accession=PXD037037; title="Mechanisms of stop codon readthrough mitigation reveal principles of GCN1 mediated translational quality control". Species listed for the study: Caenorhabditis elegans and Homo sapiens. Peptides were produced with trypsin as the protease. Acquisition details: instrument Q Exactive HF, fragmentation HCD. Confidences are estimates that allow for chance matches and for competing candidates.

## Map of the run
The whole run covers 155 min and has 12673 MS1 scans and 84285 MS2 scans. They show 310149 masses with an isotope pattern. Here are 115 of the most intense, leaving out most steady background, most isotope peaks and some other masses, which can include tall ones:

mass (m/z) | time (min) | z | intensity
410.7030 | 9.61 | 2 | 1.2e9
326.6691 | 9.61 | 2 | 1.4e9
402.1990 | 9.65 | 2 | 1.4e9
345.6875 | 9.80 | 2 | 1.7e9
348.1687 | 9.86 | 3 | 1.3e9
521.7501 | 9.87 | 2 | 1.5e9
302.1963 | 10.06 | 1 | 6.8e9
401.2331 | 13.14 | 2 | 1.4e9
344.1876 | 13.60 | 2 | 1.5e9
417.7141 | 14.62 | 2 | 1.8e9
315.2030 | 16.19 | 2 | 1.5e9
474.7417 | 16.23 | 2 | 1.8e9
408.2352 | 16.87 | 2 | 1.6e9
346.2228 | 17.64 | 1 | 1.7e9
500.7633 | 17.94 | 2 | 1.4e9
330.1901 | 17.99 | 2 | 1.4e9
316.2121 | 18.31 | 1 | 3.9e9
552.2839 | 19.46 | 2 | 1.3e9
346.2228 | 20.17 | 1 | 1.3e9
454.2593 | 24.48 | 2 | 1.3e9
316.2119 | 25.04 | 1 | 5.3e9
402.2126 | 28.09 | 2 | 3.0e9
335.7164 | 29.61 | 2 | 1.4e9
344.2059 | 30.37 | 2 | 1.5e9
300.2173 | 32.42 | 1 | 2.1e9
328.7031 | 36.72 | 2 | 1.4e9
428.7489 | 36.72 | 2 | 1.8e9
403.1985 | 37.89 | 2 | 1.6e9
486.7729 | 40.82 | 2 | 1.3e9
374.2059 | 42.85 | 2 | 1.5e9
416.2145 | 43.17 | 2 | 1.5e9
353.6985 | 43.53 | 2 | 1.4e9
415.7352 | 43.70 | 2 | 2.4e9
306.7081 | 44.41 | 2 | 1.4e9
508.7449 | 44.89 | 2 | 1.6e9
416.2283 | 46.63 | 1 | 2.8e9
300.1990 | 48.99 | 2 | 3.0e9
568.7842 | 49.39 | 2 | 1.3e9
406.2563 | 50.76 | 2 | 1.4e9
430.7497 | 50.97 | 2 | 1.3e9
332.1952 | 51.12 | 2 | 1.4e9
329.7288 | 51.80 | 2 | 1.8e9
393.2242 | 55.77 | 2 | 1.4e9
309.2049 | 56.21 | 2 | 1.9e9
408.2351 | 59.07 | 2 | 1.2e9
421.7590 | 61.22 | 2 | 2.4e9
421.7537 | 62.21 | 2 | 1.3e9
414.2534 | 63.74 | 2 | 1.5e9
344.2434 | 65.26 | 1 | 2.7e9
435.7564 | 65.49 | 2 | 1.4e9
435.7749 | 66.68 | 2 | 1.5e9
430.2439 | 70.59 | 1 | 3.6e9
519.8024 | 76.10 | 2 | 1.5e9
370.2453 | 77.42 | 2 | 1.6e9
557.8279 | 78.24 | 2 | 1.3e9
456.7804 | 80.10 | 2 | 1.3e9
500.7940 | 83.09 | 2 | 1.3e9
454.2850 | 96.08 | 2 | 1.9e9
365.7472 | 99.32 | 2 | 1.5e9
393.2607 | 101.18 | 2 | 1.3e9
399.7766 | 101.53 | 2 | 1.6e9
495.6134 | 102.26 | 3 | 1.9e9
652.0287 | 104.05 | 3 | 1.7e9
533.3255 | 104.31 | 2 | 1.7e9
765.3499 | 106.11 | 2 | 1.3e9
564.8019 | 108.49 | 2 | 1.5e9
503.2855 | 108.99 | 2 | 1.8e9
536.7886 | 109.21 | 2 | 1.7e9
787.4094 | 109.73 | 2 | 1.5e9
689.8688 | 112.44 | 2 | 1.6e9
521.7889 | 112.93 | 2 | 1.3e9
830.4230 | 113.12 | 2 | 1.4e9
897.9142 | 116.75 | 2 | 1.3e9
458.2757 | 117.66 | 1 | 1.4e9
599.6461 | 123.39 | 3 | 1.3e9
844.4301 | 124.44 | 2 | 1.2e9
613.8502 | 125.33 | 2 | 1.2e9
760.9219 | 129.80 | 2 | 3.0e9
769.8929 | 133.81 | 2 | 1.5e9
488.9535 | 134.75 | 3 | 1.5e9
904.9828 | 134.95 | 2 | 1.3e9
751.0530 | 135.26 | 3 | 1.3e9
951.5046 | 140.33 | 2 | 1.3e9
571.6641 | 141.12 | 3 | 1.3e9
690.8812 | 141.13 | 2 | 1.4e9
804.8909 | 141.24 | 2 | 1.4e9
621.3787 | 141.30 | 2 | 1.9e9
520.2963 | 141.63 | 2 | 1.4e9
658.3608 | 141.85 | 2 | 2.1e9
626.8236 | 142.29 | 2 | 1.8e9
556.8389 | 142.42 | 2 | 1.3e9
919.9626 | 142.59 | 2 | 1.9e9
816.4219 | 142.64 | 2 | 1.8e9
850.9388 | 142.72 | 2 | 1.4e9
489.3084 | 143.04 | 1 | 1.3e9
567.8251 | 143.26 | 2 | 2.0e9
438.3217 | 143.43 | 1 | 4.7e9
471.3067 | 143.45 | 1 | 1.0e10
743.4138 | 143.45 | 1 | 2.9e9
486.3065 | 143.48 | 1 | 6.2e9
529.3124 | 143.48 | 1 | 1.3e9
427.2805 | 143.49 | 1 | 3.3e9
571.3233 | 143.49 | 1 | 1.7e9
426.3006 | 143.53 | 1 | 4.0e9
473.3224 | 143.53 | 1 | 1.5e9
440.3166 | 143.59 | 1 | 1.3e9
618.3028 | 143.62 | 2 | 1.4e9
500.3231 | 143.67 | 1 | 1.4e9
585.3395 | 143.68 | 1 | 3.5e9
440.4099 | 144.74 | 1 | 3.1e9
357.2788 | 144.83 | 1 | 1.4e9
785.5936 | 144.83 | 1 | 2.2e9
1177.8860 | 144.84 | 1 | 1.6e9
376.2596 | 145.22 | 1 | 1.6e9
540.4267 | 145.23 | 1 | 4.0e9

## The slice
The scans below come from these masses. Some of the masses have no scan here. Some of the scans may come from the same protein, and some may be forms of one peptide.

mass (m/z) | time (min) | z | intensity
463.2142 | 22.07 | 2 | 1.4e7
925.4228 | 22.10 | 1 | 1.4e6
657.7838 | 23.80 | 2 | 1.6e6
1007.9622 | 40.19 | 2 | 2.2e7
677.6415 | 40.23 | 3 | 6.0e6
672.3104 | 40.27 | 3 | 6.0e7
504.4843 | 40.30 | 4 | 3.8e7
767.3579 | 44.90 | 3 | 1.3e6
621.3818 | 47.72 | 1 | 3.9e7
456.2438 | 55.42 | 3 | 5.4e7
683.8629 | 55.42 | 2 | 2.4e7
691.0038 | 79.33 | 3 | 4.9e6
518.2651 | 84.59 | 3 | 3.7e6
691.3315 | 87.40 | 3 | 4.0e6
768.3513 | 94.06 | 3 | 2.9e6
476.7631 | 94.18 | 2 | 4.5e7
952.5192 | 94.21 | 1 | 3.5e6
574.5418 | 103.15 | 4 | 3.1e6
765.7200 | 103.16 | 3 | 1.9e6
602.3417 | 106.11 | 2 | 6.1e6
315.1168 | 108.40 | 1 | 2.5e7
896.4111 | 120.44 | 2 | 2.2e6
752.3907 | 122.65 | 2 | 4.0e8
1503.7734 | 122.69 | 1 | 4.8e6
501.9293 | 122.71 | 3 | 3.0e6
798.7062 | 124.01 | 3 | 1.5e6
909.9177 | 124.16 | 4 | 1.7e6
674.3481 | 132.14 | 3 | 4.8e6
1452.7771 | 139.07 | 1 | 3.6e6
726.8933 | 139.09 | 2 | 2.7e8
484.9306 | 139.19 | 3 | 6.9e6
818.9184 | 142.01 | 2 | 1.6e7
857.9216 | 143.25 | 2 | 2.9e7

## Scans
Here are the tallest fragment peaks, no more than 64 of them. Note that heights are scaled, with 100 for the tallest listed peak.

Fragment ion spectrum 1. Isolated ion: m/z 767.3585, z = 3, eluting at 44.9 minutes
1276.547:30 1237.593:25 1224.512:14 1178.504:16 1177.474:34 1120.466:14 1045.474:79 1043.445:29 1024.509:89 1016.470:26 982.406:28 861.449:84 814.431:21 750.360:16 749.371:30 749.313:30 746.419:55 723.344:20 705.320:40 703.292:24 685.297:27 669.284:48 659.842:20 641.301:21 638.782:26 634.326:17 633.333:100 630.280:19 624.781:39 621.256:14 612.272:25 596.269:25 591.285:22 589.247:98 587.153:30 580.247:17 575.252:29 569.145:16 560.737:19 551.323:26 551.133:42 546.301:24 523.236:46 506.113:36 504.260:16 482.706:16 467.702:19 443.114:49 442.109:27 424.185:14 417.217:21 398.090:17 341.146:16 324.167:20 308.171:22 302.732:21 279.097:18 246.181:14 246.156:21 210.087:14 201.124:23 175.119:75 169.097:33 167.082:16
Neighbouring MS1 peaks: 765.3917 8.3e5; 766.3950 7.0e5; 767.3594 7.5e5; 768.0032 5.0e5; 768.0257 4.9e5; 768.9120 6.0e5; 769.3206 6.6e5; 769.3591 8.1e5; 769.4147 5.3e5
Assignments:
m/z 175.119: y1
m/z 246.156: y2
m/z 308.171: b3
m/z 424.185: b8^2
m/z 467.702: b9^2
m/z 546.301: y4
m/z 560.737: b11^2
m/z 580.247: b12-H2O^2
m/z 589.247: b12^2
m/z 633.333: y5
m/z 638.782: b13^2
m/z 746.419: y6
m/z 861.449: y7
m/z 1024.509: y8
m/z 1120.466: b11
m/z 1177.474: b12
m/z 1276.547: b13
Peptide: GIHGEHSESEGGVYDISNK(cm)AR
Estimated confidence: 75%
Source protein: Probable arginine kinase F46H5.3 (F46H5.3, Q10454), if the peptide is right

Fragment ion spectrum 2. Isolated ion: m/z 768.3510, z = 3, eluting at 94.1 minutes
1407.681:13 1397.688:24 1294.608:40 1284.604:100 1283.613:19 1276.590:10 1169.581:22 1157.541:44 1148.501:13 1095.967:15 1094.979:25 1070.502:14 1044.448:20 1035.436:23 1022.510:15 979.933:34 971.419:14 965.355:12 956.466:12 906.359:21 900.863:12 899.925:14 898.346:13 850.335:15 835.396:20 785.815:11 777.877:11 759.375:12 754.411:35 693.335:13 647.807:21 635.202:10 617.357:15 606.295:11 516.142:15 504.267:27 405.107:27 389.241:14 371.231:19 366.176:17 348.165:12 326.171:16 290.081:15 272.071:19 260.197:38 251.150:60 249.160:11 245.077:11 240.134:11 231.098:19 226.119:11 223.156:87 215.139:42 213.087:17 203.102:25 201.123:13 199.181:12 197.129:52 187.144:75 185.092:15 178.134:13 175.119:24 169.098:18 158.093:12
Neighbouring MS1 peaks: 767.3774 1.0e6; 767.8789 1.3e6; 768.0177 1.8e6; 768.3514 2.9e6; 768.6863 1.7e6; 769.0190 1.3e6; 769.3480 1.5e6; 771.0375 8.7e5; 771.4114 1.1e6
Assignments:
m/z 187.144: a2
m/z 197.129: b2-H2O
m/z 203.102: int. TE-CO
m/z 213.087: int. TE-H2O
m/z 215.139: b2
m/z 223.156: int. LH-CO
m/z 231.098: int. TE
m/z 245.077: int. ED
m/z 251.150: int. LH
m/z 260.197: y2
m/z 272.071: int. EC(cam)-H2O
m/z 290.081: int. EC(cam)
m/z 326.171: b3-H2O
m/z 366.176: int. DHL
m/z 371.231: y3-H2O
m/z 389.241: y3
m/z 405.107: int. C(cam)ED
m/z 504.267: y4
m/z 617.357: y5
m/z 647.807: y11^2
m/z 754.411: y6
m/z 777.877: y13^2
m/z 835.396: y14^2
m/z 899.925: y15^2
m/z 956.466: y8
m/z 971.419: y16-NH3^2
m/z 979.933: y16^2
m/z 1035.436: y17-H2O^2
m/z 1044.448: y17^2
m/z 1070.502: y9
m/z 1094.979: y18^2
m/z 1157.541: y10
m/z 1276.590: y11-H2O
m/z 1294.608: y11
m/z 1407.681: y12
Peptide: ITEC(cam)EDFLHSNSDHLDELK selected as M+1
Estimated confidence: 99%
Source protein: Sas10 C-terminal domain-containing protein (CELE_T01B7.5, Q22046)

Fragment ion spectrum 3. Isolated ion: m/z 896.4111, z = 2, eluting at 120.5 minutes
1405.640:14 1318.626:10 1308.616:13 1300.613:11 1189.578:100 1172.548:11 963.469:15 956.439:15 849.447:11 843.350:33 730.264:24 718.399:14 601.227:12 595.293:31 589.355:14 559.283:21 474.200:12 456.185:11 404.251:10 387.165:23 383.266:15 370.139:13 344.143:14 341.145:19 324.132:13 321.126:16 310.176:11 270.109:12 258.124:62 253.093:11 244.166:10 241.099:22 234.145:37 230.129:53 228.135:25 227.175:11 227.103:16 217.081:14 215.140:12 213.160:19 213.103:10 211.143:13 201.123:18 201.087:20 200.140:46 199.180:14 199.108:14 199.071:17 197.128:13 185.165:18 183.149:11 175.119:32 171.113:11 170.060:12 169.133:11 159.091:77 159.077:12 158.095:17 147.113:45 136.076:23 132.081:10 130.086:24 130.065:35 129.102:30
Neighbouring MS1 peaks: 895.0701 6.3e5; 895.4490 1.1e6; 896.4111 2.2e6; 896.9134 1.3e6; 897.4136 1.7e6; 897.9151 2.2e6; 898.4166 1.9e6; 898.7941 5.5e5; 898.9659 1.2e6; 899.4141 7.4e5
Assignments:
m/z 129.102: y1-H2O
m/z 130.086: y1-NH3
m/z 147.113: y1
m/z 159.091: Imm-W
m/z 199.071: int. ES-H2O
m/z 199.108: int. EP-CO
m/z 199.180: int. LI-CO
m/z 201.087: int. AE
m/z 201.123: int. IS
m/z 217.081: int. ES
m/z 227.103: int. EP
m/z 227.175: int. LI
m/z 230.129: a2
m/z 234.145: y2
m/z 258.124: b2
m/z 341.145: int. PEN
m/z 387.165: b3
m/z 456.185: b4-H2O
m/z 474.200: b4
m/z 589.355: y5
m/z 595.293: y10^2
m/z 601.227: int. PENME
m/z 718.399: y6
m/z 849.447: y7
m/z 1172.548: y10-NH3
m/z 1189.578: y10
m/z 1300.613: y11-H2O
m/z 1318.626: y11
m/z 1405.640: y12
Peptide: WAESEPENMEELISK
Estimated confidence: 99%
Source protein: Sas10 C-terminal domain-containing protein (CELE_T01B7.5, Q22046)

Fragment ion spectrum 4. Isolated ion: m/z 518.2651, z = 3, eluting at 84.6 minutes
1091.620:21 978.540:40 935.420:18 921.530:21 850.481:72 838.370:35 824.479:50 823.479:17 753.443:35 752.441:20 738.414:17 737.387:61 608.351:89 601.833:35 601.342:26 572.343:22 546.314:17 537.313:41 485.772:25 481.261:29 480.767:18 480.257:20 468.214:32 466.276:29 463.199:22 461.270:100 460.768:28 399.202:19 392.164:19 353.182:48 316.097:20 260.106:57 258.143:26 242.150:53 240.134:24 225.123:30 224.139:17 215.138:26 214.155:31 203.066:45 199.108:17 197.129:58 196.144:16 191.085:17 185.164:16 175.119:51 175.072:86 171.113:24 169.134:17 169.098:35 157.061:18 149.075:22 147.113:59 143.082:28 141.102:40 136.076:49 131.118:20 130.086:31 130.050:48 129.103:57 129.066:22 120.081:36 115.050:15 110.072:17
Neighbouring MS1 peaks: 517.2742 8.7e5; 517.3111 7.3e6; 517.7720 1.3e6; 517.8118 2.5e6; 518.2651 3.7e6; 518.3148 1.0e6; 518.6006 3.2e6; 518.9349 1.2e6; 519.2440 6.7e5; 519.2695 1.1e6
Assignments:
m/z 129.103: y1-H2O
m/z 130.086: y1-NH3
m/z 136.076: Imm-Y
m/z 147.113: y1
m/z 175.072: a2
m/z 203.066: b2
m/z 316.097: b3-H2O
m/z 466.276: y3
m/z 480.767: y8-H2O^2
m/z 481.261: y8-NH3^2
m/z 537.313: y4
m/z 546.314: y9^2
m/z 601.342: y10-H2O^2
m/z 601.833: y10-NH3^2
m/z 608.351: y5
m/z 737.387: y6
m/z 850.481: y7
m/z 978.540: y8
m/z 1091.620: y9
Peptide: DSMQLQLEAAYRK
Estimated confidence: 99%
Source protein: ATP synthase F(0) complex subunit B1, mitochondrial (asb-1, Q20053)

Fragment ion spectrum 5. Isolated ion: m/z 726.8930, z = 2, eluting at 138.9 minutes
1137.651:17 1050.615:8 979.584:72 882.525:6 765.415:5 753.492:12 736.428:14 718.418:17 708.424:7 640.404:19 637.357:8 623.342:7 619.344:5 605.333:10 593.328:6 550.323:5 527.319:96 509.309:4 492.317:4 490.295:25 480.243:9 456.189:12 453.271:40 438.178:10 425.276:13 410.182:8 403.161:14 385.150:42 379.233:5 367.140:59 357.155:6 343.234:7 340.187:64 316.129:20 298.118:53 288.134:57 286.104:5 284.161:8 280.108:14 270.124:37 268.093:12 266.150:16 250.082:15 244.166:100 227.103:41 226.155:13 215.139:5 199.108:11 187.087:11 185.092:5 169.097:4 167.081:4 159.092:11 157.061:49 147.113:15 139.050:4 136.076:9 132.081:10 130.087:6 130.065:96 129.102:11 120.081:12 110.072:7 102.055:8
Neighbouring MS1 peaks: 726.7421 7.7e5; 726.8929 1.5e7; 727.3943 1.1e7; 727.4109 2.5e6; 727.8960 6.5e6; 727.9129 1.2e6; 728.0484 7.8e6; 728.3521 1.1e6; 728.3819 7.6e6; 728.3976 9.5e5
Assignments:
m/z 102.055: a1
m/z 129.102: y1-H2O
m/z 130.087: y1-NH3
m/z 147.113: y1
m/z 159.092: Imm-W
m/z 167.081: int. PS-H2O
m/z 169.097: int. AP
m/z 185.092: int. PS
m/z 199.108: int. PE-CO
m/z 226.155: y2-H2O
m/z 227.103: int. PE
m/z 244.166: y2
m/z 266.150: int. PSV-H2O
m/z 284.161: int. PSV
m/z 288.134: a2
m/z 298.118: b2-H2O
m/z 316.129: b2
m/z 340.187: int. PEL
m/z 343.234: y3
m/z 385.150: b3-H2O
m/z 403.161: b3
m/z 453.271: int. PELL
m/z 456.189: b4-H2O
m/z 490.295: y9^2
m/z 509.309: y5-H2O
m/z 527.319: y5
m/z 550.323: int. PELLP
m/z 637.357: int. PELLPS
m/z 640.404: y6
m/z 753.492: y7
m/z 882.525: y8
m/z 979.584: y9
m/z 1050.615: y10
m/z 1137.651: y11
Peptide: EWSAPELLPSVPK
Estimated confidence: 99%
Source protein: ATP synthase F(0) complex subunit B1, mitochondrial (asb-1, Q20053)

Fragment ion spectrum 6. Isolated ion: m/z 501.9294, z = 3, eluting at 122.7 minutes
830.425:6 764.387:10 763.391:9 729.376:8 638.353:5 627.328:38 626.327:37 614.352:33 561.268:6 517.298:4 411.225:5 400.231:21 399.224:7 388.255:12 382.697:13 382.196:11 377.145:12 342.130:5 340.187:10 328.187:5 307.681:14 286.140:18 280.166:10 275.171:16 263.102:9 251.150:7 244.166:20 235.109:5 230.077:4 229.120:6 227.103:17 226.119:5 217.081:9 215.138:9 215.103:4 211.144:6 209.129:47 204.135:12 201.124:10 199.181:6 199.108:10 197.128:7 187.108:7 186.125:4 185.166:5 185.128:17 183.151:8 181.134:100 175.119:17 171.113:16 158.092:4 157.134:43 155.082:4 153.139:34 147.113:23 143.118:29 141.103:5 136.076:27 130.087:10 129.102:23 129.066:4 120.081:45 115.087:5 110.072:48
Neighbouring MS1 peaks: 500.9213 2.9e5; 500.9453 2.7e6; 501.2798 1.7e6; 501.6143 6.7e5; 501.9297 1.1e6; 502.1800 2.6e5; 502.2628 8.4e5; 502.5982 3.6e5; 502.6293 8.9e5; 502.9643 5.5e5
Assignments:
m/z 120.081: Imm-F
m/z 129.102: y1-H2O
m/z 130.087: y1-NH3
m/z 147.113: y1
m/z 157.134: a2
m/z 185.128: b2
m/z 186.125: y2-H2O
m/z 187.108: y2-NH3
m/z 204.135: y2
m/z 275.171: y3
m/z 307.681: y6^2
m/z 340.187: int. PEL
m/z 342.130: int. DPE
m/z 377.145: int. FDN
m/z 388.255: y4
m/z 411.225: int. PELA
m/z 517.298: y5
m/z 561.268: b5
m/z 614.352: y6
m/z 729.376: y7
m/z 830.425: y8
Peptide: AIFDNITDPELAGK
Estimated confidence: 99%
Source protein: Probable arginine kinase F46H5.3 (F46H5.3, Q10454)

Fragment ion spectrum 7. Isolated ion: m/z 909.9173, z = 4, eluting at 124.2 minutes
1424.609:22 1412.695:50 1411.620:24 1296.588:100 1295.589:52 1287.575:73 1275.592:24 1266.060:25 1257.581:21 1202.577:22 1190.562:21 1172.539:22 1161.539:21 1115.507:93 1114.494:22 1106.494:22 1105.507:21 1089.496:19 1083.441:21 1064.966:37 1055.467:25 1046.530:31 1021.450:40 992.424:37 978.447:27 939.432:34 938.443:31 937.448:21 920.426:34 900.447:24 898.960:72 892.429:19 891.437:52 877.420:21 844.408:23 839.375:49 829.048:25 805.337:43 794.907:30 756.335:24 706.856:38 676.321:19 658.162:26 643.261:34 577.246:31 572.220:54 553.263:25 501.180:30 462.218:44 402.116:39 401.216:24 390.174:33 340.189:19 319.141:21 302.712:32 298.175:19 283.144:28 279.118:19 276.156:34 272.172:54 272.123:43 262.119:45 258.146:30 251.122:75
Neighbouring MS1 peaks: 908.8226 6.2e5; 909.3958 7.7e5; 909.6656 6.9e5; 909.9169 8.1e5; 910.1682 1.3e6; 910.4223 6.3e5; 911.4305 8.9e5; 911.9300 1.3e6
Assignments:
m/z 258.146: y2-H2O
m/z 262.119: b2
m/z 276.156: y2
m/z 319.141: b3
m/z 390.174: b4
m/z 462.218: y4
m/z 577.246: y5
m/z 805.337: y7
m/z 920.426: y16^2
m/z 992.424: b9
m/z 1021.450: y18^2
m/z 1064.966: y19^2
m/z 1105.507: b10
m/z 1106.494: y30^3
m/z 1115.507: y20^2
m/z 1257.581: y23-NH3^2
m/z 1266.060: y23^2
m/z 1275.592: b12-H2O
m/z 1287.575: y11
m/z 1424.609: y12
Peptide: NFGAIM(ox)NNNLSTITSSDNTSIHPHFTPMDADEK selected as M+1
Estimated confidence: 90%
Source protein: Sas10 C-terminal domain-containing protein (CELE_T01B7.5, Q22046)

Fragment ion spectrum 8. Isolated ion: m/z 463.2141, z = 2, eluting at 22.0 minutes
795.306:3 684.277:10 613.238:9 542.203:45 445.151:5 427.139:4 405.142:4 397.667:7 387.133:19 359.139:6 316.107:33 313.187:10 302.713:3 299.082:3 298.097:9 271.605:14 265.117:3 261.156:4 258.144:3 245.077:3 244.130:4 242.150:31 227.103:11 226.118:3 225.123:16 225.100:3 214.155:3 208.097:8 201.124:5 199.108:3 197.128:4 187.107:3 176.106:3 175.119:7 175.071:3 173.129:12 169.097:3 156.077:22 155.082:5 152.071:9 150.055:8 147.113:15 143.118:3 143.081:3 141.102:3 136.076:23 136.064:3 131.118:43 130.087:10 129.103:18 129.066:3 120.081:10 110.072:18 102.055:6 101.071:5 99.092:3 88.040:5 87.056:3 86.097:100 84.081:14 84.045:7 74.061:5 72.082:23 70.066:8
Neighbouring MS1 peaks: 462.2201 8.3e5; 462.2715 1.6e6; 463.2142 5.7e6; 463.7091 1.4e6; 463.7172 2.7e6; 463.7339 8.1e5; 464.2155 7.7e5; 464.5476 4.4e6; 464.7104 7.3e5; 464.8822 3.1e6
Assignments:
m/z 70.066: Imm-P
m/z 84.045: Imm-E-H2O
m/z 86.097: Imm-L/I
m/z 101.071: Imm-Q
m/z 102.055: Imm-E
m/z 110.072: Imm-H
m/z 141.102: int. AP-CO
m/z 143.081: int. AA
m/z 156.077: y1
m/z 169.097: int. AP
m/z 199.108: int. PE-CO
m/z 214.155: a2
m/z 225.123: b2-NH3
m/z 227.103: int. PE
m/z 242.150: b2
m/z 271.605: y4^2
m/z 298.097: y2-H2O
m/z 313.187: b3
m/z 316.107: y2
m/z 387.133: int. PEC(cam)
m/z 397.667: y7-H2O^2
m/z 427.139: y3-H2O
m/z 445.151: y3
m/z 542.203: y4
m/z 613.238: y5
m/z 684.277: y6
m/z 795.306: y7-NH3
Peptide: LQAAPEC(cam)H
Estimated confidence: 99%
Source protein: Probable arginine kinase F46H5.3 (F46H5.3, Q10454)

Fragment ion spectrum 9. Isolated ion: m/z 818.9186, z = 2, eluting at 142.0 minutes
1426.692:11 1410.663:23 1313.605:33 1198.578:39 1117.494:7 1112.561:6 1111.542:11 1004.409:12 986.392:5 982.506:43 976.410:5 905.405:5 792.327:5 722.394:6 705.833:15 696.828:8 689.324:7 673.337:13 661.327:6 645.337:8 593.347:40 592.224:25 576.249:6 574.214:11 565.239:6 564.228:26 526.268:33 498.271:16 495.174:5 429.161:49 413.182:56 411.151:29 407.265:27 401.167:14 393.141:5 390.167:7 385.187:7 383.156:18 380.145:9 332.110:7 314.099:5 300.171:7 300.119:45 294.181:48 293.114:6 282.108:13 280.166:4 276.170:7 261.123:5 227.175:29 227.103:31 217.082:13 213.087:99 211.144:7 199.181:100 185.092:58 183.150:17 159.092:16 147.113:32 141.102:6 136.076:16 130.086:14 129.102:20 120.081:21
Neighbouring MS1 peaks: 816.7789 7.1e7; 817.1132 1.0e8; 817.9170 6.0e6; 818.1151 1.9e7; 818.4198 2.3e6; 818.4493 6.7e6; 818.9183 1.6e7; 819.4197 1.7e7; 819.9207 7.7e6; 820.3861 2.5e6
Assignments:
m/z 120.081: Imm-F
m/z 129.102: y1-H2O
m/z 130.086: y1-NH3
m/z 136.076: Imm-Y
m/z 147.113: y1
m/z 159.092: Imm-W
m/z 183.150: int. LP-CO
m/z 185.092: int. PD-CO
m/z 199.181: a2
m/z 211.144: int. LP
m/z 213.087: int. PD
m/z 217.082: int. SE
m/z 227.103: int. PE
m/z 227.175: b2
m/z 261.123: int. YP
m/z 276.170: y2-H2O
m/z 282.108: int. PDS-H2O
m/z 293.114: int. EY
m/z 294.181: y2
m/z 300.119: int. PDS
m/z 300.171: int. WL
m/z 314.099: int. DSE-H2O
m/z 332.110: int. DSE
m/z 380.145: int. SEY
m/z 390.167: int. EYP
m/z 407.265: y3
m/z 413.182: int. PEW
m/z 429.161: int. PDSE
m/z 495.174: int. DSEY
m/z 526.268: int. PEWL
m/z 576.249: int. YPEW
m/z 592.224: int. PDSEY
m/z 593.347: y4
m/z 673.337: int. PEWLF
m/z 696.828: y11-H2O^2
m/z 705.833: y11^2
m/z 722.394: y5
m/z 982.506: y7
m/z 1111.542: y8
m/z 1198.578: y9
m/z 1313.605: y10
m/z 1410.663: y11
Peptide: ILPDSEYPEWLFK
Estimated confidence: 99%
Source protein: Large ribosomal subunit protein mL54 (mrpl-54, O17839)

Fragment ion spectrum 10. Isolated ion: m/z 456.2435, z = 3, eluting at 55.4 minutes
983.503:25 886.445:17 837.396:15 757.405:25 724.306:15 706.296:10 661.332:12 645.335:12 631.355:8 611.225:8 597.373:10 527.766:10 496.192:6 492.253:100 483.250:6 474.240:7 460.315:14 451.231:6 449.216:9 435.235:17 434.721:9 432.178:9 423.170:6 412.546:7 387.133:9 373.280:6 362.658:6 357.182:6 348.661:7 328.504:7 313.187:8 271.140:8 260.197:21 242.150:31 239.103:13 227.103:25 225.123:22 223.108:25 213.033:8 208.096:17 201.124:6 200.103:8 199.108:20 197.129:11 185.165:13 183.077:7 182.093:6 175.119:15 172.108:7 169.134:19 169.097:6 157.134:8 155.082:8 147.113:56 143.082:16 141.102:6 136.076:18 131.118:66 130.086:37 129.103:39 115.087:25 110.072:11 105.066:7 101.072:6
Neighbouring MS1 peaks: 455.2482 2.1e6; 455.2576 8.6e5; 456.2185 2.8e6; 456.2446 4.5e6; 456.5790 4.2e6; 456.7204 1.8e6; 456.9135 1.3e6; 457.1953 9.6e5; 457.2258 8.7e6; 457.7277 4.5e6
Against scan 8, this peptide measures about 441.30 Da heavier. Recurring here: that scan's b2 and b3. Shifted by that mass, divided by the ion's charge: scan 8's y1 to 597.373 (y5 here), y2 to 757.405 (y6 here), y3 to 886.445 (y7 here), y4 to 983.503 (y8 here), y4^2 to 492.253 (y8^2 here).
Assignments:
m/z 101.072: Imm-Q
m/z 110.072: Imm-H
m/z 115.087: int. AA-CO
m/z 129.103: y1-H2O
m/z 130.086: y1-NH3
m/z 141.102: int. AP-CO
m/z 143.082: int. AA
m/z 147.113: y1
m/z 169.097: int. AP
m/z 172.108: int. QA-CO
m/z 199.108: int. PE-CO
m/z 200.103: int. QA
m/z 201.124: int. SL
m/z 225.123: b2-NH3
m/z 227.103: int. PE
m/z 242.150: b2
m/z 260.197: y2
m/z 271.140: int. QAA
m/z 313.187: b3
m/z 373.280: y3
m/z 387.133: int. PEC(cam)
m/z 434.721: y7-H2O^2
m/z 460.315: y4
m/z 483.250: y8-H2O^2
m/z 492.253: y8^2
m/z 527.766: y9^2
m/z 597.373: y5
m/z 611.225: int. PEC(cam)HS
m/z 724.306: int. PEC(cam)HSL
m/z 757.405: y6
m/z 886.445: y7
m/z 983.503: y8
Peptide: LQAAPEC(cam)HSLLK
Estimated confidence: 99%
Source protein: Probable arginine kinase F46H5.3 (F46H5.3, Q10454)

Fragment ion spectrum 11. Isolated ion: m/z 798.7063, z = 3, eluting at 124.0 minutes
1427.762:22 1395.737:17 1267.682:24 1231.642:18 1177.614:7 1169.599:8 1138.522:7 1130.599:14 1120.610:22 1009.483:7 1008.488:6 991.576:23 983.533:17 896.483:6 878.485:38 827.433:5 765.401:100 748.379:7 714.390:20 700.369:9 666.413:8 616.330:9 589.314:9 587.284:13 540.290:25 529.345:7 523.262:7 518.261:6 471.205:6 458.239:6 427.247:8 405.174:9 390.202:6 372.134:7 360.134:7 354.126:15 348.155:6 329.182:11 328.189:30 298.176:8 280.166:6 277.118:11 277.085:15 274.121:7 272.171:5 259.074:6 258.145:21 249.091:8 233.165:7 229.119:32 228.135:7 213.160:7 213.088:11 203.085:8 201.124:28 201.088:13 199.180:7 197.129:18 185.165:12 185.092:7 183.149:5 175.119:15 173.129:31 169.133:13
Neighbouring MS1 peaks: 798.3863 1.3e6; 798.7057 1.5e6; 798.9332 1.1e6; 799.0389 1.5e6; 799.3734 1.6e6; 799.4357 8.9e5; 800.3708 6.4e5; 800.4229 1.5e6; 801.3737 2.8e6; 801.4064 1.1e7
Assignments:
m/z 175.119: y1
m/z 213.088: b2-CH4SO
m/z 249.091: a2
m/z 259.074: b2-H2O
m/z 277.085: b2
m/z 280.166: int. PVT-H2O
m/z 298.176: int. PVT
m/z 529.345: y4
m/z 616.330: y10^2
m/z 666.413: y5
m/z 714.390: y12^2
m/z 878.485: y7-H2O
m/z 896.483: y7
m/z 983.533: y8
m/z 1130.599: y9
m/z 1231.642: y10
m/z 1427.762: y12
Peptide: M(ox)ETEEMAEPVTFSTEHLLQR
Estimated confidence: 85%
Source protein: COP9 signalosome complex subunit 6 (csn-6, Q95PZ0)
Likely co-fragmented peptide: TVGAFEILPQPGPNR, charge 2, m/z 798.43; its peaks: b2 201.124, b3 258.145, b4 329.182, y5 540.290, y7 765.401, y9 991.576, y10 1120.610, y11 1267.682, y13 1395.737

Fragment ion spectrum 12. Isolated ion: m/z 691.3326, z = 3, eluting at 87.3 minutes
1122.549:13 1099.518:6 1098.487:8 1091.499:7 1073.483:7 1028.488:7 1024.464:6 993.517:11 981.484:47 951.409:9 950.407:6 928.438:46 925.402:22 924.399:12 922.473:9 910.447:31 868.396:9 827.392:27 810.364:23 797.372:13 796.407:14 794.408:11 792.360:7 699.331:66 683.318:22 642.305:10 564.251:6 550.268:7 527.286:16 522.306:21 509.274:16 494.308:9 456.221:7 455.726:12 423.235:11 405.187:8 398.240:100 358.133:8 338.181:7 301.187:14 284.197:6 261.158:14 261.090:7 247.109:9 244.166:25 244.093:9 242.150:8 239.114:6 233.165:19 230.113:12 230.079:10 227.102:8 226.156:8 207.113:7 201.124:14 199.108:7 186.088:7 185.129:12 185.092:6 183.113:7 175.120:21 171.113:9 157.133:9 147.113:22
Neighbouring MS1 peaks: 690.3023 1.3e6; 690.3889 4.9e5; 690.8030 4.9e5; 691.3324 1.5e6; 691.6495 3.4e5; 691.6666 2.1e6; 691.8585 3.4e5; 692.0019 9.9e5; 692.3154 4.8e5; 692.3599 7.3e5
Assignments:
m/z 147.113: y1
m/z 157.133: a2
m/z 185.129: b2
m/z 186.088: int. QG
m/z 199.108: int. EP-CO
m/z 226.156: y2-H2O
m/z 227.102: int. EP
m/z 230.113: int. TQ
m/z 239.114: int. TH
m/z 244.166: y2
m/z 301.187: y3
m/z 338.181: int. THV
m/z 398.240: y4
m/z 423.235: b4
m/z 455.726: b8^2
m/z 494.308: a5
m/z 509.274: y5-H2O
m/z 522.306: b5
m/z 527.286: y5
m/z 642.305: y6
m/z 699.331: y7
m/z 810.364: y8-NH3
m/z 827.392: y8
m/z 910.447: b8
m/z 928.438: y9
m/z 981.484: b9
m/z 1073.483: y10-H2O
m/z 1091.499: y10
Peptide: LATHVC(cam)IN(deam)AYTQGDEPGPK
Estimated confidence: 45%
Source protein: Large ribosomal subunit protein mL54 (mrpl-54, O17839), if the peptide is right

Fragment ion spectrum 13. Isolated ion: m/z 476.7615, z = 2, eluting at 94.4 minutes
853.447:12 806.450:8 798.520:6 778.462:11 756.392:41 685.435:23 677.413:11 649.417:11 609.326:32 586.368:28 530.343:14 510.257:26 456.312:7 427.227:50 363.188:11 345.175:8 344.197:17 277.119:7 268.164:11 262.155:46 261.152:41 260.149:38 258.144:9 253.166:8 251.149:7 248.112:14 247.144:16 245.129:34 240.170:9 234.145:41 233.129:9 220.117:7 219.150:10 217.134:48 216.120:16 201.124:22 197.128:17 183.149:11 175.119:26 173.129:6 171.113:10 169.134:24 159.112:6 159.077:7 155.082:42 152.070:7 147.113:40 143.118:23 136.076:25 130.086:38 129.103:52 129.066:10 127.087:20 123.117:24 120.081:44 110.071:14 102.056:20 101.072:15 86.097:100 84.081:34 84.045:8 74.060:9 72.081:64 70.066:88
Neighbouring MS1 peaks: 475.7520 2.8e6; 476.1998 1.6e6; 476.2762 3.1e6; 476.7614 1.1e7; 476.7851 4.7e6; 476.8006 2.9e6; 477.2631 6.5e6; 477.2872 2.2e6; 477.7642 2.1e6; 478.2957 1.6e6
Assignments:
m/z 70.066: Imm-P
m/z 72.081: Imm-V
m/z 84.045: Imm-E-H2O
m/z 84.081: Imm-K-NH3
m/z 102.056: Imm-E
m/z 120.081: Imm-F
m/z 129.103: y1-H2O
m/z 130.086: y1-NH3
m/z 147.113: y1
m/z 169.134: a2
m/z 197.128: b2
m/z 234.145: y2
m/z 344.197: b3
m/z 345.175: y3-H2O
m/z 363.188: y3
m/z 427.227: y7^2
m/z 510.257: y4
m/z 609.326: y5
m/z 756.392: y6
m/z 853.447: y7
Peptide: VPFVFESK
Estimated confidence: 99%
Source protein: VWFD domain-containing protein (CELE_F58D2.2, Q9XVM2)

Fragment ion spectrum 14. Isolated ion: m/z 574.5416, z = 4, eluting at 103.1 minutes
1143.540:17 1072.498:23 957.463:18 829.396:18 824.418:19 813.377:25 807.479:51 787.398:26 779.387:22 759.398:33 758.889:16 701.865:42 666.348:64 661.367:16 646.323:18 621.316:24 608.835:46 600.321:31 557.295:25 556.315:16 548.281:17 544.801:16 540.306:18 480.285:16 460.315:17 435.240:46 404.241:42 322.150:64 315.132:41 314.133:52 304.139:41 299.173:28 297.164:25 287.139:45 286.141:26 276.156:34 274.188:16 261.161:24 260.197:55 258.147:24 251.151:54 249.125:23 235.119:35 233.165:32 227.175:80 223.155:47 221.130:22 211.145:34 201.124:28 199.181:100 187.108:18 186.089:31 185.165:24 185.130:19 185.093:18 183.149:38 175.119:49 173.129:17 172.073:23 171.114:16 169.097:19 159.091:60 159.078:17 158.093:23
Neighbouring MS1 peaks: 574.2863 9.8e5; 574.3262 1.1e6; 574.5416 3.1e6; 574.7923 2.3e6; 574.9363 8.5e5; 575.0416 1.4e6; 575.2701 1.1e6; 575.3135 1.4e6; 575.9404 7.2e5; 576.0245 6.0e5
Assignments:
m/z 159.091: Imm-W
m/z 185.093: b2
m/z 260.197: y2
m/z 304.139: b3-H2O
m/z 315.132: int. ADQ
m/z 322.150: b3
m/z 435.240: b4
m/z 460.315: y4
m/z 480.285: y8^2
m/z 544.801: y9^2
m/z 600.321: y10-NH3^2
m/z 608.835: y10^2
m/z 621.316: b5
m/z 666.348: y11^2
m/z 701.865: y12^2
m/z 758.889: y13^2
m/z 779.387: b7
m/z 787.398: y14^2
m/z 829.396: y15-NH3^2
Peptide: SPHIWTGNADQEDRVESLIK
Estimated confidence: 99%
Source protein: CHCH domain-containing protein (CELE_T20D3.14, C6KRJ5)

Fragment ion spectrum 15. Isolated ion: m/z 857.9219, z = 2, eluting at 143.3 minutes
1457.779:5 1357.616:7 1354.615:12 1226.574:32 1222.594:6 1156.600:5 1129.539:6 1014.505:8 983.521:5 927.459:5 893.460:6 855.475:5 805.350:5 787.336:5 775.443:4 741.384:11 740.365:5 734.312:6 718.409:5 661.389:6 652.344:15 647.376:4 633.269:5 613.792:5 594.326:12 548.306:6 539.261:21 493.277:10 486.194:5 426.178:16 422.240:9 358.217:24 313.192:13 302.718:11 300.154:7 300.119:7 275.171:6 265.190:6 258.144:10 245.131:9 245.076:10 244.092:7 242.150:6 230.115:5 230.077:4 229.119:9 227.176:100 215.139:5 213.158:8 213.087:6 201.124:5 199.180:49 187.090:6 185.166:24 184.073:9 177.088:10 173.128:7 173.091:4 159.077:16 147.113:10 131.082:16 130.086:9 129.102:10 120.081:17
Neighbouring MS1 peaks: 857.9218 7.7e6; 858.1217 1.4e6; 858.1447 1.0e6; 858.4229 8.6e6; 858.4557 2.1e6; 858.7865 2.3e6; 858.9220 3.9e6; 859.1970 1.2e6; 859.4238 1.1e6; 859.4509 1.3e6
Assignments:
m/z 120.081: Imm-F
m/z 129.102: y1-H2O
m/z 130.086: y1-NH3
m/z 147.113: y1
m/z 173.091: int. TA
m/z 199.180: a2
m/z 213.087: int. PD
m/z 227.176: b2
m/z 245.131: int. LM
m/z 258.144: y2-NH3
m/z 275.171: y2
m/z 300.119: int. PDS
m/z 358.217: b3
m/z 422.240: y3
m/z 486.194: int. PDSW
m/z 493.277: y4
m/z 594.326: y5
m/z 613.792: y10^2
m/z 633.269: int. PDSWF
m/z 734.312: int. PDSWFT
m/z 741.384: y6
m/z 927.459: y7
m/z 1014.505: y8
m/z 1129.539: y9
m/z 1226.574: y10
m/z 1357.616: y11
Peptide: LLMMPDSWFTAFQK
Estimated confidence: 99%
Source protein: ATP synthase F(0) complex subunit B1, mitochondrial (asb-1, Q20053)
Likely co-fragmented peptide: VINDNFGIIEGLMTTVHAVTATQK, charge 3, m/z 858.12; its peaks: b2 213.158, y5 548.306, y6 647.376, y7 718.409, y14 1457.779

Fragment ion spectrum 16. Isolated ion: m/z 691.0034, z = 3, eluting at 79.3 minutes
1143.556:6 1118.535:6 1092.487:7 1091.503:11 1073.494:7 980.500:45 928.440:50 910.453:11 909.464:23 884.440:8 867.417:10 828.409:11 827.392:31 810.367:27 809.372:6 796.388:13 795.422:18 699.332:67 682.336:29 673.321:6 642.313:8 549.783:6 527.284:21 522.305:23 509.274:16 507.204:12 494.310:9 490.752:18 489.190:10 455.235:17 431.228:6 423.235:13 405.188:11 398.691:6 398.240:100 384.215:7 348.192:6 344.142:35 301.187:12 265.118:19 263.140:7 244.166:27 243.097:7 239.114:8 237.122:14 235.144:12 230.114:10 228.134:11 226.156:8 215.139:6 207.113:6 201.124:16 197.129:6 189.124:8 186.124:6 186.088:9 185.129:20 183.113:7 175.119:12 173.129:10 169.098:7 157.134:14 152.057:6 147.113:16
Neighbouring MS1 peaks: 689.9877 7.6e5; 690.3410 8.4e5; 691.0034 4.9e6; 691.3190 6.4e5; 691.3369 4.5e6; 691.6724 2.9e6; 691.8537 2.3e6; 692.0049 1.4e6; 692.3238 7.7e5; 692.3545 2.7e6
Assignments:
m/z 147.113: y1
m/z 157.134: a2
m/z 185.129: b2
m/z 186.088: int. NA
m/z 226.156: y2-H2O
m/z 228.134: int. IN
m/z 230.114: int. TQ
m/z 237.122: int. YT-CO
m/z 239.114: int. TH
m/z 244.166: y2
m/z 265.118: int. YT
m/z 301.187: y3
m/z 398.240: y4
m/z 423.235: b4
m/z 455.235: b8^2
m/z 490.752: b9^2
m/z 494.310: a5
m/z 509.274: y5-H2O
m/z 522.305: b5
m/z 527.284: y5
m/z 642.313: y6
m/z 682.336: b6
m/z 699.332: y7
m/z 795.422: b7
m/z 810.367: y8-NH3
m/z 827.392: y8
m/z 909.464: b8
m/z 928.440: y9
m/z 980.500: b9
m/z 1073.494: y10-H2O
m/z 1091.503: y10
m/z 1143.556: b10
Peptide: LATHVC(cam)INAYTQGDEPGPK
Estimated confidence: 99%
Source protein: Large ribosomal subunit protein mL54 (mrpl-54, O17839)

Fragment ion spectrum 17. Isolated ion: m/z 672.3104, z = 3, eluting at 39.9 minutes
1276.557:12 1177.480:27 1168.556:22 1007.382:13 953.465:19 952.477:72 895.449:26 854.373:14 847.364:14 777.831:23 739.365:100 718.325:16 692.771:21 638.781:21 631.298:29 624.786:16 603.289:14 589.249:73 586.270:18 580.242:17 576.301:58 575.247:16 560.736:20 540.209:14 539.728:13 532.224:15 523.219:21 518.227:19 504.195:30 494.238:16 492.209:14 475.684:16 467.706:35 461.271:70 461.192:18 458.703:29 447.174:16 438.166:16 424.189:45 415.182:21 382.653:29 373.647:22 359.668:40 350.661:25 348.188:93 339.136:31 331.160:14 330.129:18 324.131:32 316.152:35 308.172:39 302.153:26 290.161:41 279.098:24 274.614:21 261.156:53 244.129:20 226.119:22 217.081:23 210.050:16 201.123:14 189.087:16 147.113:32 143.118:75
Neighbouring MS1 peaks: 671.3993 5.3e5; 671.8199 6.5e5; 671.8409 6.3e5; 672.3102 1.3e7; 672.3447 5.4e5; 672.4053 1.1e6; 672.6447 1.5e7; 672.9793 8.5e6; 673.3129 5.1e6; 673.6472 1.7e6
Assignments:
m/z 143.118: a2
m/z 147.113: y1
m/z 189.087: int. SE-CO
m/z 201.123: int. IS
m/z 217.081: int. SE
m/z 244.129: y2-NH3
m/z 261.156: y2
m/z 279.098: int. YD
m/z 290.161: b3-H2O
m/z 308.172: b3
m/z 316.152: b6^2
m/z 324.131: int. HGE
m/z 331.160: y3-NH3
m/z 348.188: y3
m/z 350.661: b7-H2O^2
m/z 359.668: b7^2
m/z 415.182: b8-H2O^2
m/z 424.189: b8^2
m/z 458.703: b9-H2O^2
m/z 461.192: int. HGEH
m/z 461.271: y4
m/z 467.706: b9^2
m/z 494.238: b5
m/z 523.219: b10-H2O^2
m/z 532.224: b10^2
m/z 560.736: b11^2
m/z 576.301: y5
m/z 580.242: b12-H2O^2
m/z 589.249: b12^2
m/z 631.298: b6
m/z 638.781: b13^2
m/z 718.325: b7
m/z 739.365: y6
m/z 777.831: b15^2
m/z 847.364: b8
m/z 854.373: y16^2
m/z 895.449: y8
m/z 952.477: y9
m/z 1168.556: y11
m/z 1177.480: b12
m/z 1276.557: b13
Peptide: GIHGEHSESEGGVYDISNK
Estimated confidence: 99%
Source protein: Probable arginine kinase F46H5.3 (F46H5.3, Q10454)

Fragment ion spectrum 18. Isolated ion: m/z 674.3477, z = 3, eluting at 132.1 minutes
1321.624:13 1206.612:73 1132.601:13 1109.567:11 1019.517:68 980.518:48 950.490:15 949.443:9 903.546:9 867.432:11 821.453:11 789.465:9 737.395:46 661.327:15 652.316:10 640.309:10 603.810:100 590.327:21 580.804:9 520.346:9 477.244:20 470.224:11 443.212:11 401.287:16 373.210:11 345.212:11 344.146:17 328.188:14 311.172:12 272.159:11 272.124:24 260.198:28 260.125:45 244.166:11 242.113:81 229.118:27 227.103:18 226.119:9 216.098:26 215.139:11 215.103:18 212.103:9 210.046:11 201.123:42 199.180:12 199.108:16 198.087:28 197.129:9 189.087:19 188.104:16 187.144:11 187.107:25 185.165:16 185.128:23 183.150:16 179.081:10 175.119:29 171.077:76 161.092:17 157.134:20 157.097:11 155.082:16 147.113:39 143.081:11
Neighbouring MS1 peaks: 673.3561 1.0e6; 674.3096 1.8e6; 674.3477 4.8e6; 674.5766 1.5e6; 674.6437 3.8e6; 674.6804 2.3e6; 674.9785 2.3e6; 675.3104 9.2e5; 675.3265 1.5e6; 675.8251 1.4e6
Assignments:
m/z 157.134: int. AL-CO
m/z 161.092: a2
m/z 171.077: b2-H2O
m/z 175.119: y1
m/z 185.128: int. AL
m/z 187.107: int. VD-CO
m/z 189.087: b2
m/z 199.108: int. PE-CO
m/z 201.123: int. DL-CO
m/z 215.103: int. VD
m/z 227.103: int. PE
m/z 229.118: int. DL
m/z 242.113: b3-H2O
m/z 260.125: b3
m/z 272.159: int. SAL
m/z 328.188: int. LVD
m/z 344.146: int. DLD
m/z 345.212: a4
m/z 373.210: b4
m/z 443.212: int. VDLD
m/z 470.224: int. PEGK(cm)
m/z 477.244: y4
m/z 590.327: y5
m/z 603.810: y10^2
m/z 652.316: y11-H2O^2
m/z 661.327: y11^2
m/z 737.395: y6
m/z 980.518: y8
m/z 1109.567: y9
m/z 1206.612: y10
Peptide: TSALVDLDPEGK(cm)FINSTR
Estimated confidence: 75%
Source protein: Probable arginine kinase F46H5.3 (F46H5.3, Q10454), if the peptide is right

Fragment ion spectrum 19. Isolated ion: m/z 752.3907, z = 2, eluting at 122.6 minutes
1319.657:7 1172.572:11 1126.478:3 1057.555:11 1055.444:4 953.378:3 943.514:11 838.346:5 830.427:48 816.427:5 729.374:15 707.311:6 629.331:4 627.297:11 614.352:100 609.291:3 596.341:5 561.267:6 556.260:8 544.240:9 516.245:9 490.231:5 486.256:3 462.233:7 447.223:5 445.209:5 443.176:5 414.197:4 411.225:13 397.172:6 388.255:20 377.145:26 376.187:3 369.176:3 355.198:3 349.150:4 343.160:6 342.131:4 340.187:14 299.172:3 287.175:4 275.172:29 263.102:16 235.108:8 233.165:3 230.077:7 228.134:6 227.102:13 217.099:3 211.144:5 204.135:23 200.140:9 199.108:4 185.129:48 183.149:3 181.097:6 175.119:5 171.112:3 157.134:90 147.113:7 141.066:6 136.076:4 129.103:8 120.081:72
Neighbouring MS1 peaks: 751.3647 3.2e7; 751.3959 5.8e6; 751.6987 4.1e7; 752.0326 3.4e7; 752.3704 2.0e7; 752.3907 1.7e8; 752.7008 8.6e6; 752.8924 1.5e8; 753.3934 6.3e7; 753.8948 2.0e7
The same neutral mass as scan 6, at another charge and at about the same time. Shared peaks include that scan's b5, y1, y2, y3, y4, y6, y7 and y8.
Assignments:
m/z 120.081: Imm-F
m/z 129.103: y1-H2O
m/z 147.113: y1
m/z 157.134: a2
m/z 185.129: b2
m/z 199.108: int. PE-CO
m/z 200.140: int. NI-CO
m/z 204.135: y2
m/z 227.102: int. PE
m/z 228.134: int. NI
m/z 230.077: int. DN
m/z 235.108: int. FD-CO
m/z 263.102: int. FD
m/z 275.172: y3
m/z 340.187: int. PEL
m/z 342.131: int. DPE
m/z 343.160: int. DNI
m/z 376.187: int. IFD
m/z 377.145: int. FDN
m/z 388.255: y4
m/z 411.225: int. PELA
m/z 443.176: int. TDPE
m/z 447.223: b4
m/z 490.231: int. IFDN
m/z 544.240: b5-NH3
m/z 561.267: b5
m/z 596.341: y6-H2O
m/z 614.352: y6
m/z 729.374: y7
m/z 830.427: y8
m/z 943.514: y9
m/z 1057.555: y10
m/z 1172.572: y11
m/z 1319.657: y12
Peptide: AIFDNITDPELAGK
Estimated confidence: 99%
Source protein: Probable arginine kinase F46H5.3 (F46H5.3, Q10454)

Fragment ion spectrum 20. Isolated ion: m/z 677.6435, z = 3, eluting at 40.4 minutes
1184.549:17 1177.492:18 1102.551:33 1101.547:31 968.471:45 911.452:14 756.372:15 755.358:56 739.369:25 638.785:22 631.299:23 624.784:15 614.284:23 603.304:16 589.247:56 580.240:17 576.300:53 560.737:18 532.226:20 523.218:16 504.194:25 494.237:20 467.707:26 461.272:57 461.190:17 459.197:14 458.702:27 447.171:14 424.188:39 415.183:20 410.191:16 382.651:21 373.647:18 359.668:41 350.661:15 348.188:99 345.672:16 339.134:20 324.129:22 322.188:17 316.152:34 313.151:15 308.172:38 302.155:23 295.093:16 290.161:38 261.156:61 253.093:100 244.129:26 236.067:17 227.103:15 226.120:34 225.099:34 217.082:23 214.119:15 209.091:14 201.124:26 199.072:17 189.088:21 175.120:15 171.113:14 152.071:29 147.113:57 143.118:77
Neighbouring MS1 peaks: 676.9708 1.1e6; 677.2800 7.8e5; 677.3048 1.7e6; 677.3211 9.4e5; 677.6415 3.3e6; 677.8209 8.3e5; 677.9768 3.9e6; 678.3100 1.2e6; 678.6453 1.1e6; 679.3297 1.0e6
Assignments: no ion series assigned
Peptide: unidentified

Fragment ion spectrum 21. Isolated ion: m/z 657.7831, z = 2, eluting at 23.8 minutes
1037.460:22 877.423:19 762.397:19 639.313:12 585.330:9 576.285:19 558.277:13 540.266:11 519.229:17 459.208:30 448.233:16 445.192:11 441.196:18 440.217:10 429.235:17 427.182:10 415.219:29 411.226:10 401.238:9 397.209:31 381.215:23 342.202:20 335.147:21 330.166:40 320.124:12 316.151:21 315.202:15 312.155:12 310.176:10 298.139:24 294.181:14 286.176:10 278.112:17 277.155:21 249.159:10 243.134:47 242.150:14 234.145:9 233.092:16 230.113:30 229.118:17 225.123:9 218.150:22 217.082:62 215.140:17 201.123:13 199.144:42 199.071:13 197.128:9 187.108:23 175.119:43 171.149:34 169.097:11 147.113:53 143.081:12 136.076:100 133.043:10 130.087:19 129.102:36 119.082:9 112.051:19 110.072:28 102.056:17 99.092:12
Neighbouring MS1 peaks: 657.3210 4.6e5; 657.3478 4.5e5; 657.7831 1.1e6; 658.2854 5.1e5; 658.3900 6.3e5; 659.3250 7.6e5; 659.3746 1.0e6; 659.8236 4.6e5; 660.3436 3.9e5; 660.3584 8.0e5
Assignments:
m/z 133.043: Imm-C(cam)
m/z 136.076: Imm-Y
m/z 175.119: y1
m/z 278.112: b2
m/z 335.147: y2
m/z 448.233: y3
m/z 519.229: y7^2
m/z 576.285: y4
m/z 762.397: y5
m/z 877.423: y6
m/z 1037.460: y7
Peptide: YNC(cam)DK(cm)QIC(cam)R
Estimated confidence: 75%
Source protein: Ubiquitin-ribosomal protein eL40 fusion protein (ubq-2, P49632), if the peptide is right

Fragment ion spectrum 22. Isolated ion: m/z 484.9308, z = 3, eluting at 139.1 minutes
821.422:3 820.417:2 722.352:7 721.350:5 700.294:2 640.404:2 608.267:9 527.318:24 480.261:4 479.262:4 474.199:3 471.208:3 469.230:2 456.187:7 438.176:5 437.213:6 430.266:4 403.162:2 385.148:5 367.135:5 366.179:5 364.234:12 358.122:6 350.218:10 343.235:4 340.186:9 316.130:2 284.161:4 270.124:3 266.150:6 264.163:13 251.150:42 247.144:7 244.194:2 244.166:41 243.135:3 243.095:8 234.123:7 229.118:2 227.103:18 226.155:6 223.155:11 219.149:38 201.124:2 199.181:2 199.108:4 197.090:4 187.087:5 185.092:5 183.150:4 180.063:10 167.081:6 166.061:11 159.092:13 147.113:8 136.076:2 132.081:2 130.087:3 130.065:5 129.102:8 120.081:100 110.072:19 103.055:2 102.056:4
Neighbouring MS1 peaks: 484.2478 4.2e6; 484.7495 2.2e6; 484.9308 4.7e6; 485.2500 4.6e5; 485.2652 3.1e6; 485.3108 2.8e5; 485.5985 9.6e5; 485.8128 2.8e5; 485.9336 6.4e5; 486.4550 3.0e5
Same neutral mass as scan 5, at another charge and at about the same time. The peaks in common include scan 5's b2, b3, y1, y2, y3, y5 and y6.
Assignments:
m/z 102.056: a1
m/z 129.102: y1-H2O
m/z 130.087: y1-NH3
m/z 147.113: y1
m/z 159.092: Imm-W
m/z 226.155: y2-H2O
m/z 244.166: y2
m/z 264.163: y5^2
m/z 266.150: int. PSV-H2O
m/z 284.161: int. PSV
m/z 316.130: b2
m/z 340.186: int. PEL
m/z 343.235: y3
m/z 385.148: b3-H2O
m/z 403.162: b3
m/z 430.266: y4
m/z 456.187: b4-H2O
m/z 474.199: b4
m/z 527.318: y5
m/z 640.404: y6
m/z 700.294: b6
Peptide: EWSAPELLPSVPK
Estimated confidence: 99%
Source protein: ATP synthase F(0) complex subunit B1, mitochondrial (asb-1, Q20053)

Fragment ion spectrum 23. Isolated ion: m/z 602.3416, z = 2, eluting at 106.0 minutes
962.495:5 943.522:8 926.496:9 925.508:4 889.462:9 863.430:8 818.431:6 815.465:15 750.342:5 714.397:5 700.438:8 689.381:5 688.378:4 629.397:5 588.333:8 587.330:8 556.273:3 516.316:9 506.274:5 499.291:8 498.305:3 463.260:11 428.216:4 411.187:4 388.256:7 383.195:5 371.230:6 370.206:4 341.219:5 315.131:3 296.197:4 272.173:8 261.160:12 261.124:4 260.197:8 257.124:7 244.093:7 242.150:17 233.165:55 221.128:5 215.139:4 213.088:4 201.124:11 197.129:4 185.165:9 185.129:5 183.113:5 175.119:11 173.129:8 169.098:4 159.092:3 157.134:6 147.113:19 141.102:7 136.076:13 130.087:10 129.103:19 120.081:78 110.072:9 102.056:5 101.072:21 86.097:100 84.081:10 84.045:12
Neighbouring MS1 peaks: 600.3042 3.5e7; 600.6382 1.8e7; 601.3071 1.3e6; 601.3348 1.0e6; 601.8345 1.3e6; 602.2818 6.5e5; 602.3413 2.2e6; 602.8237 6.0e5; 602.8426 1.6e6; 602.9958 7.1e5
Assignments:
m/z 84.045: Imm-Q-NH3
m/z 84.081: Imm-K-NH3
m/z 86.097: Imm-L/I
m/z 101.072: Imm-Q
m/z 120.081: Imm-F
m/z 129.103: y1-H2O
m/z 130.087: y1-NH3
m/z 147.113: y1
m/z 157.134: int. AI-CO
m/z 185.129: int. AI
m/z 233.165: a2
m/z 242.150: int. LQ
m/z 244.093: int. QN(deam)
m/z 257.124: int. QQ
m/z 260.197: y2
m/z 261.160: b2
m/z 315.131: int. QN(deam)A
m/z 370.206: int. IQQ
m/z 371.230: y3-NH3
m/z 388.256: y3
m/z 428.216: int. LQN(deam)A
m/z 498.305: y4-H2O
m/z 499.291: y4-NH3
m/z 516.316: y4
m/z 629.397: y5
m/z 700.438: y6
m/z 815.465: y7
m/z 926.496: y8-NH3
m/z 943.522: y8
Peptide: FLQN(deam)AIQQLK
Estimated confidence: 99%
Source protein: ATP synthase F(0) complex subunit B1, mitochondrial (asb-1, Q20053)

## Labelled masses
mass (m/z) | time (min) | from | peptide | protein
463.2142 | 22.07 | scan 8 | LQAAPEC(cam)H | F46H5.3
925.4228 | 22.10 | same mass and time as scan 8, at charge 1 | LQAAPEC(cam)H | F46H5.3
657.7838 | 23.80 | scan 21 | YNC(cam)DK(cm)QIC(cam)R (uncertain) | ubq-2, if the peptide is right
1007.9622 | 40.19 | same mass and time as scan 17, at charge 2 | GIHGEHSESEGGVYDISNK | F46H5.3
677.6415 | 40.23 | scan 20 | unassigned | -
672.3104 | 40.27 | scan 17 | GIHGEHSESEGGVYDISNK | F46H5.3
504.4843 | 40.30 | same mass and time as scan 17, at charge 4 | GIHGEHSESEGGVYDISNK | F46H5.3
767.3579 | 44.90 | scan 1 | GIHGEHSESEGGVYDISNK(cm)AR (uncertain) | F46H5.3, if the peptide is right
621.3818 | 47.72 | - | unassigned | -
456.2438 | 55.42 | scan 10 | LQAAPEC(cam)HSLLK | F46H5.3
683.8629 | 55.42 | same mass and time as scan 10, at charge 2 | LQAAPEC(cam)HSLLK | F46H5.3
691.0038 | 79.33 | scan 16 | LATHVC(cam)INAYTQGDEPGPK | mrpl-54
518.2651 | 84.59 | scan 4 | DSMQLQLEAAYRK | asb-1
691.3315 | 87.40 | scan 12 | LATHVC(cam)IN(deam)AYTQGDEPGPK (only a guess) | mrpl-54, if the peptide is right
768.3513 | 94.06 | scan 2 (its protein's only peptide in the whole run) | ITEC(cam)EDFLHSNSDHLDELK selected as M+1 | Sas10 C-terminal domain-containing protein (Q22046) (rests on one peptide)
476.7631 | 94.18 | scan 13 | VPFVFESK | VWFD domain-containing protein (Q9XVM2)
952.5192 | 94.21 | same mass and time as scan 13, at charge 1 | VPFVFESK | VWFD domain-containing protein (Q9XVM2)
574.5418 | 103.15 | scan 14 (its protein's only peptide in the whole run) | SPHIWTGNADQEDRVESLIK | CHCH domain-containing protein (C6KRJ5) (rests on one peptide)
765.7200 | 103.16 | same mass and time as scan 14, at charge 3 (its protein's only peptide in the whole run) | SPHIWTGNADQEDRVESLIK | CHCH domain-containing protein (C6KRJ5) (rests on one peptide)
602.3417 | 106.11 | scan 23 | FLQN(deam)AIQQLK | asb-1
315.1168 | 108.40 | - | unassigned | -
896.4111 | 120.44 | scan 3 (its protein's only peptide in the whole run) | WAESEPENMEELISK | Sas10 C-terminal domain-containing protein (Q22046) (rests on one peptide)
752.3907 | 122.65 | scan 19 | AIFDNITDPELAGK | F46H5.3
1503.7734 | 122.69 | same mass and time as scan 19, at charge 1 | AIFDNITDPELAGK | F46H5.3
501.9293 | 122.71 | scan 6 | AIFDNITDPELAGK | F46H5.3
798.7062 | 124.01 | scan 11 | M(ox)ETEEMAEPVTFSTEHLLQR | csn-6
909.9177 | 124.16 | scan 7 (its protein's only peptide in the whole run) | NFGAIM(ox)NNNLSTITSSDNTSIHPHFTPMDADEK selected as M+1 | Sas10 C-terminal domain-containing protein (Q22046) (rests on one peptide)
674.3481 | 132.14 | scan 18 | TSALVDLDPEGK(cm)FINSTR (uncertain) | F46H5.3, if the peptide is right
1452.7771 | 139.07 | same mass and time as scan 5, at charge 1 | EWSAPELLPSVPK | asb-1
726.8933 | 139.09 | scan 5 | EWSAPELLPSVPK | asb-1
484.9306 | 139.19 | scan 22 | EWSAPELLPSVPK | asb-1
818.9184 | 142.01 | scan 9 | ILPDSEYPEWLFK | mrpl-54
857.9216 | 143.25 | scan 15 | LLMMPDSWFTAFQK | asb-1

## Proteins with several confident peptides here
- Scans 2, 3 and 7: 3 peptides of Sas10 C-terminal domain-containing protein (CELE_T01B7.5, Q22046). These scans cover residues 258-276, 278-292 and 302-334 of its 407 residues.
- Scans 4, 5, 15, 22 and 23: 4 peptides of ATP synthase F(0) complex subunit B1, mitochondrial (asb-1, Q20053). These scans cover residues 68-80, 107-120, 224-236 and 288-297 of its 301 residues.
- Scans 6, 8, 10, 17 and 19: 4 peptides of Probable arginine kinase F46H5.3 (F46H5.3, Q10454). These scans cover residues 55-66, 194-207 and 350-368 of its 396 residues. Scans 1 and 18 may belong here too.
- Scans 9 and 16: 2 peptides of Large ribosomal subunit protein mL54 (mrpl-54, O17839). These scans cover residues 47-78 of its 133 residues. Scan 12 may belong here too.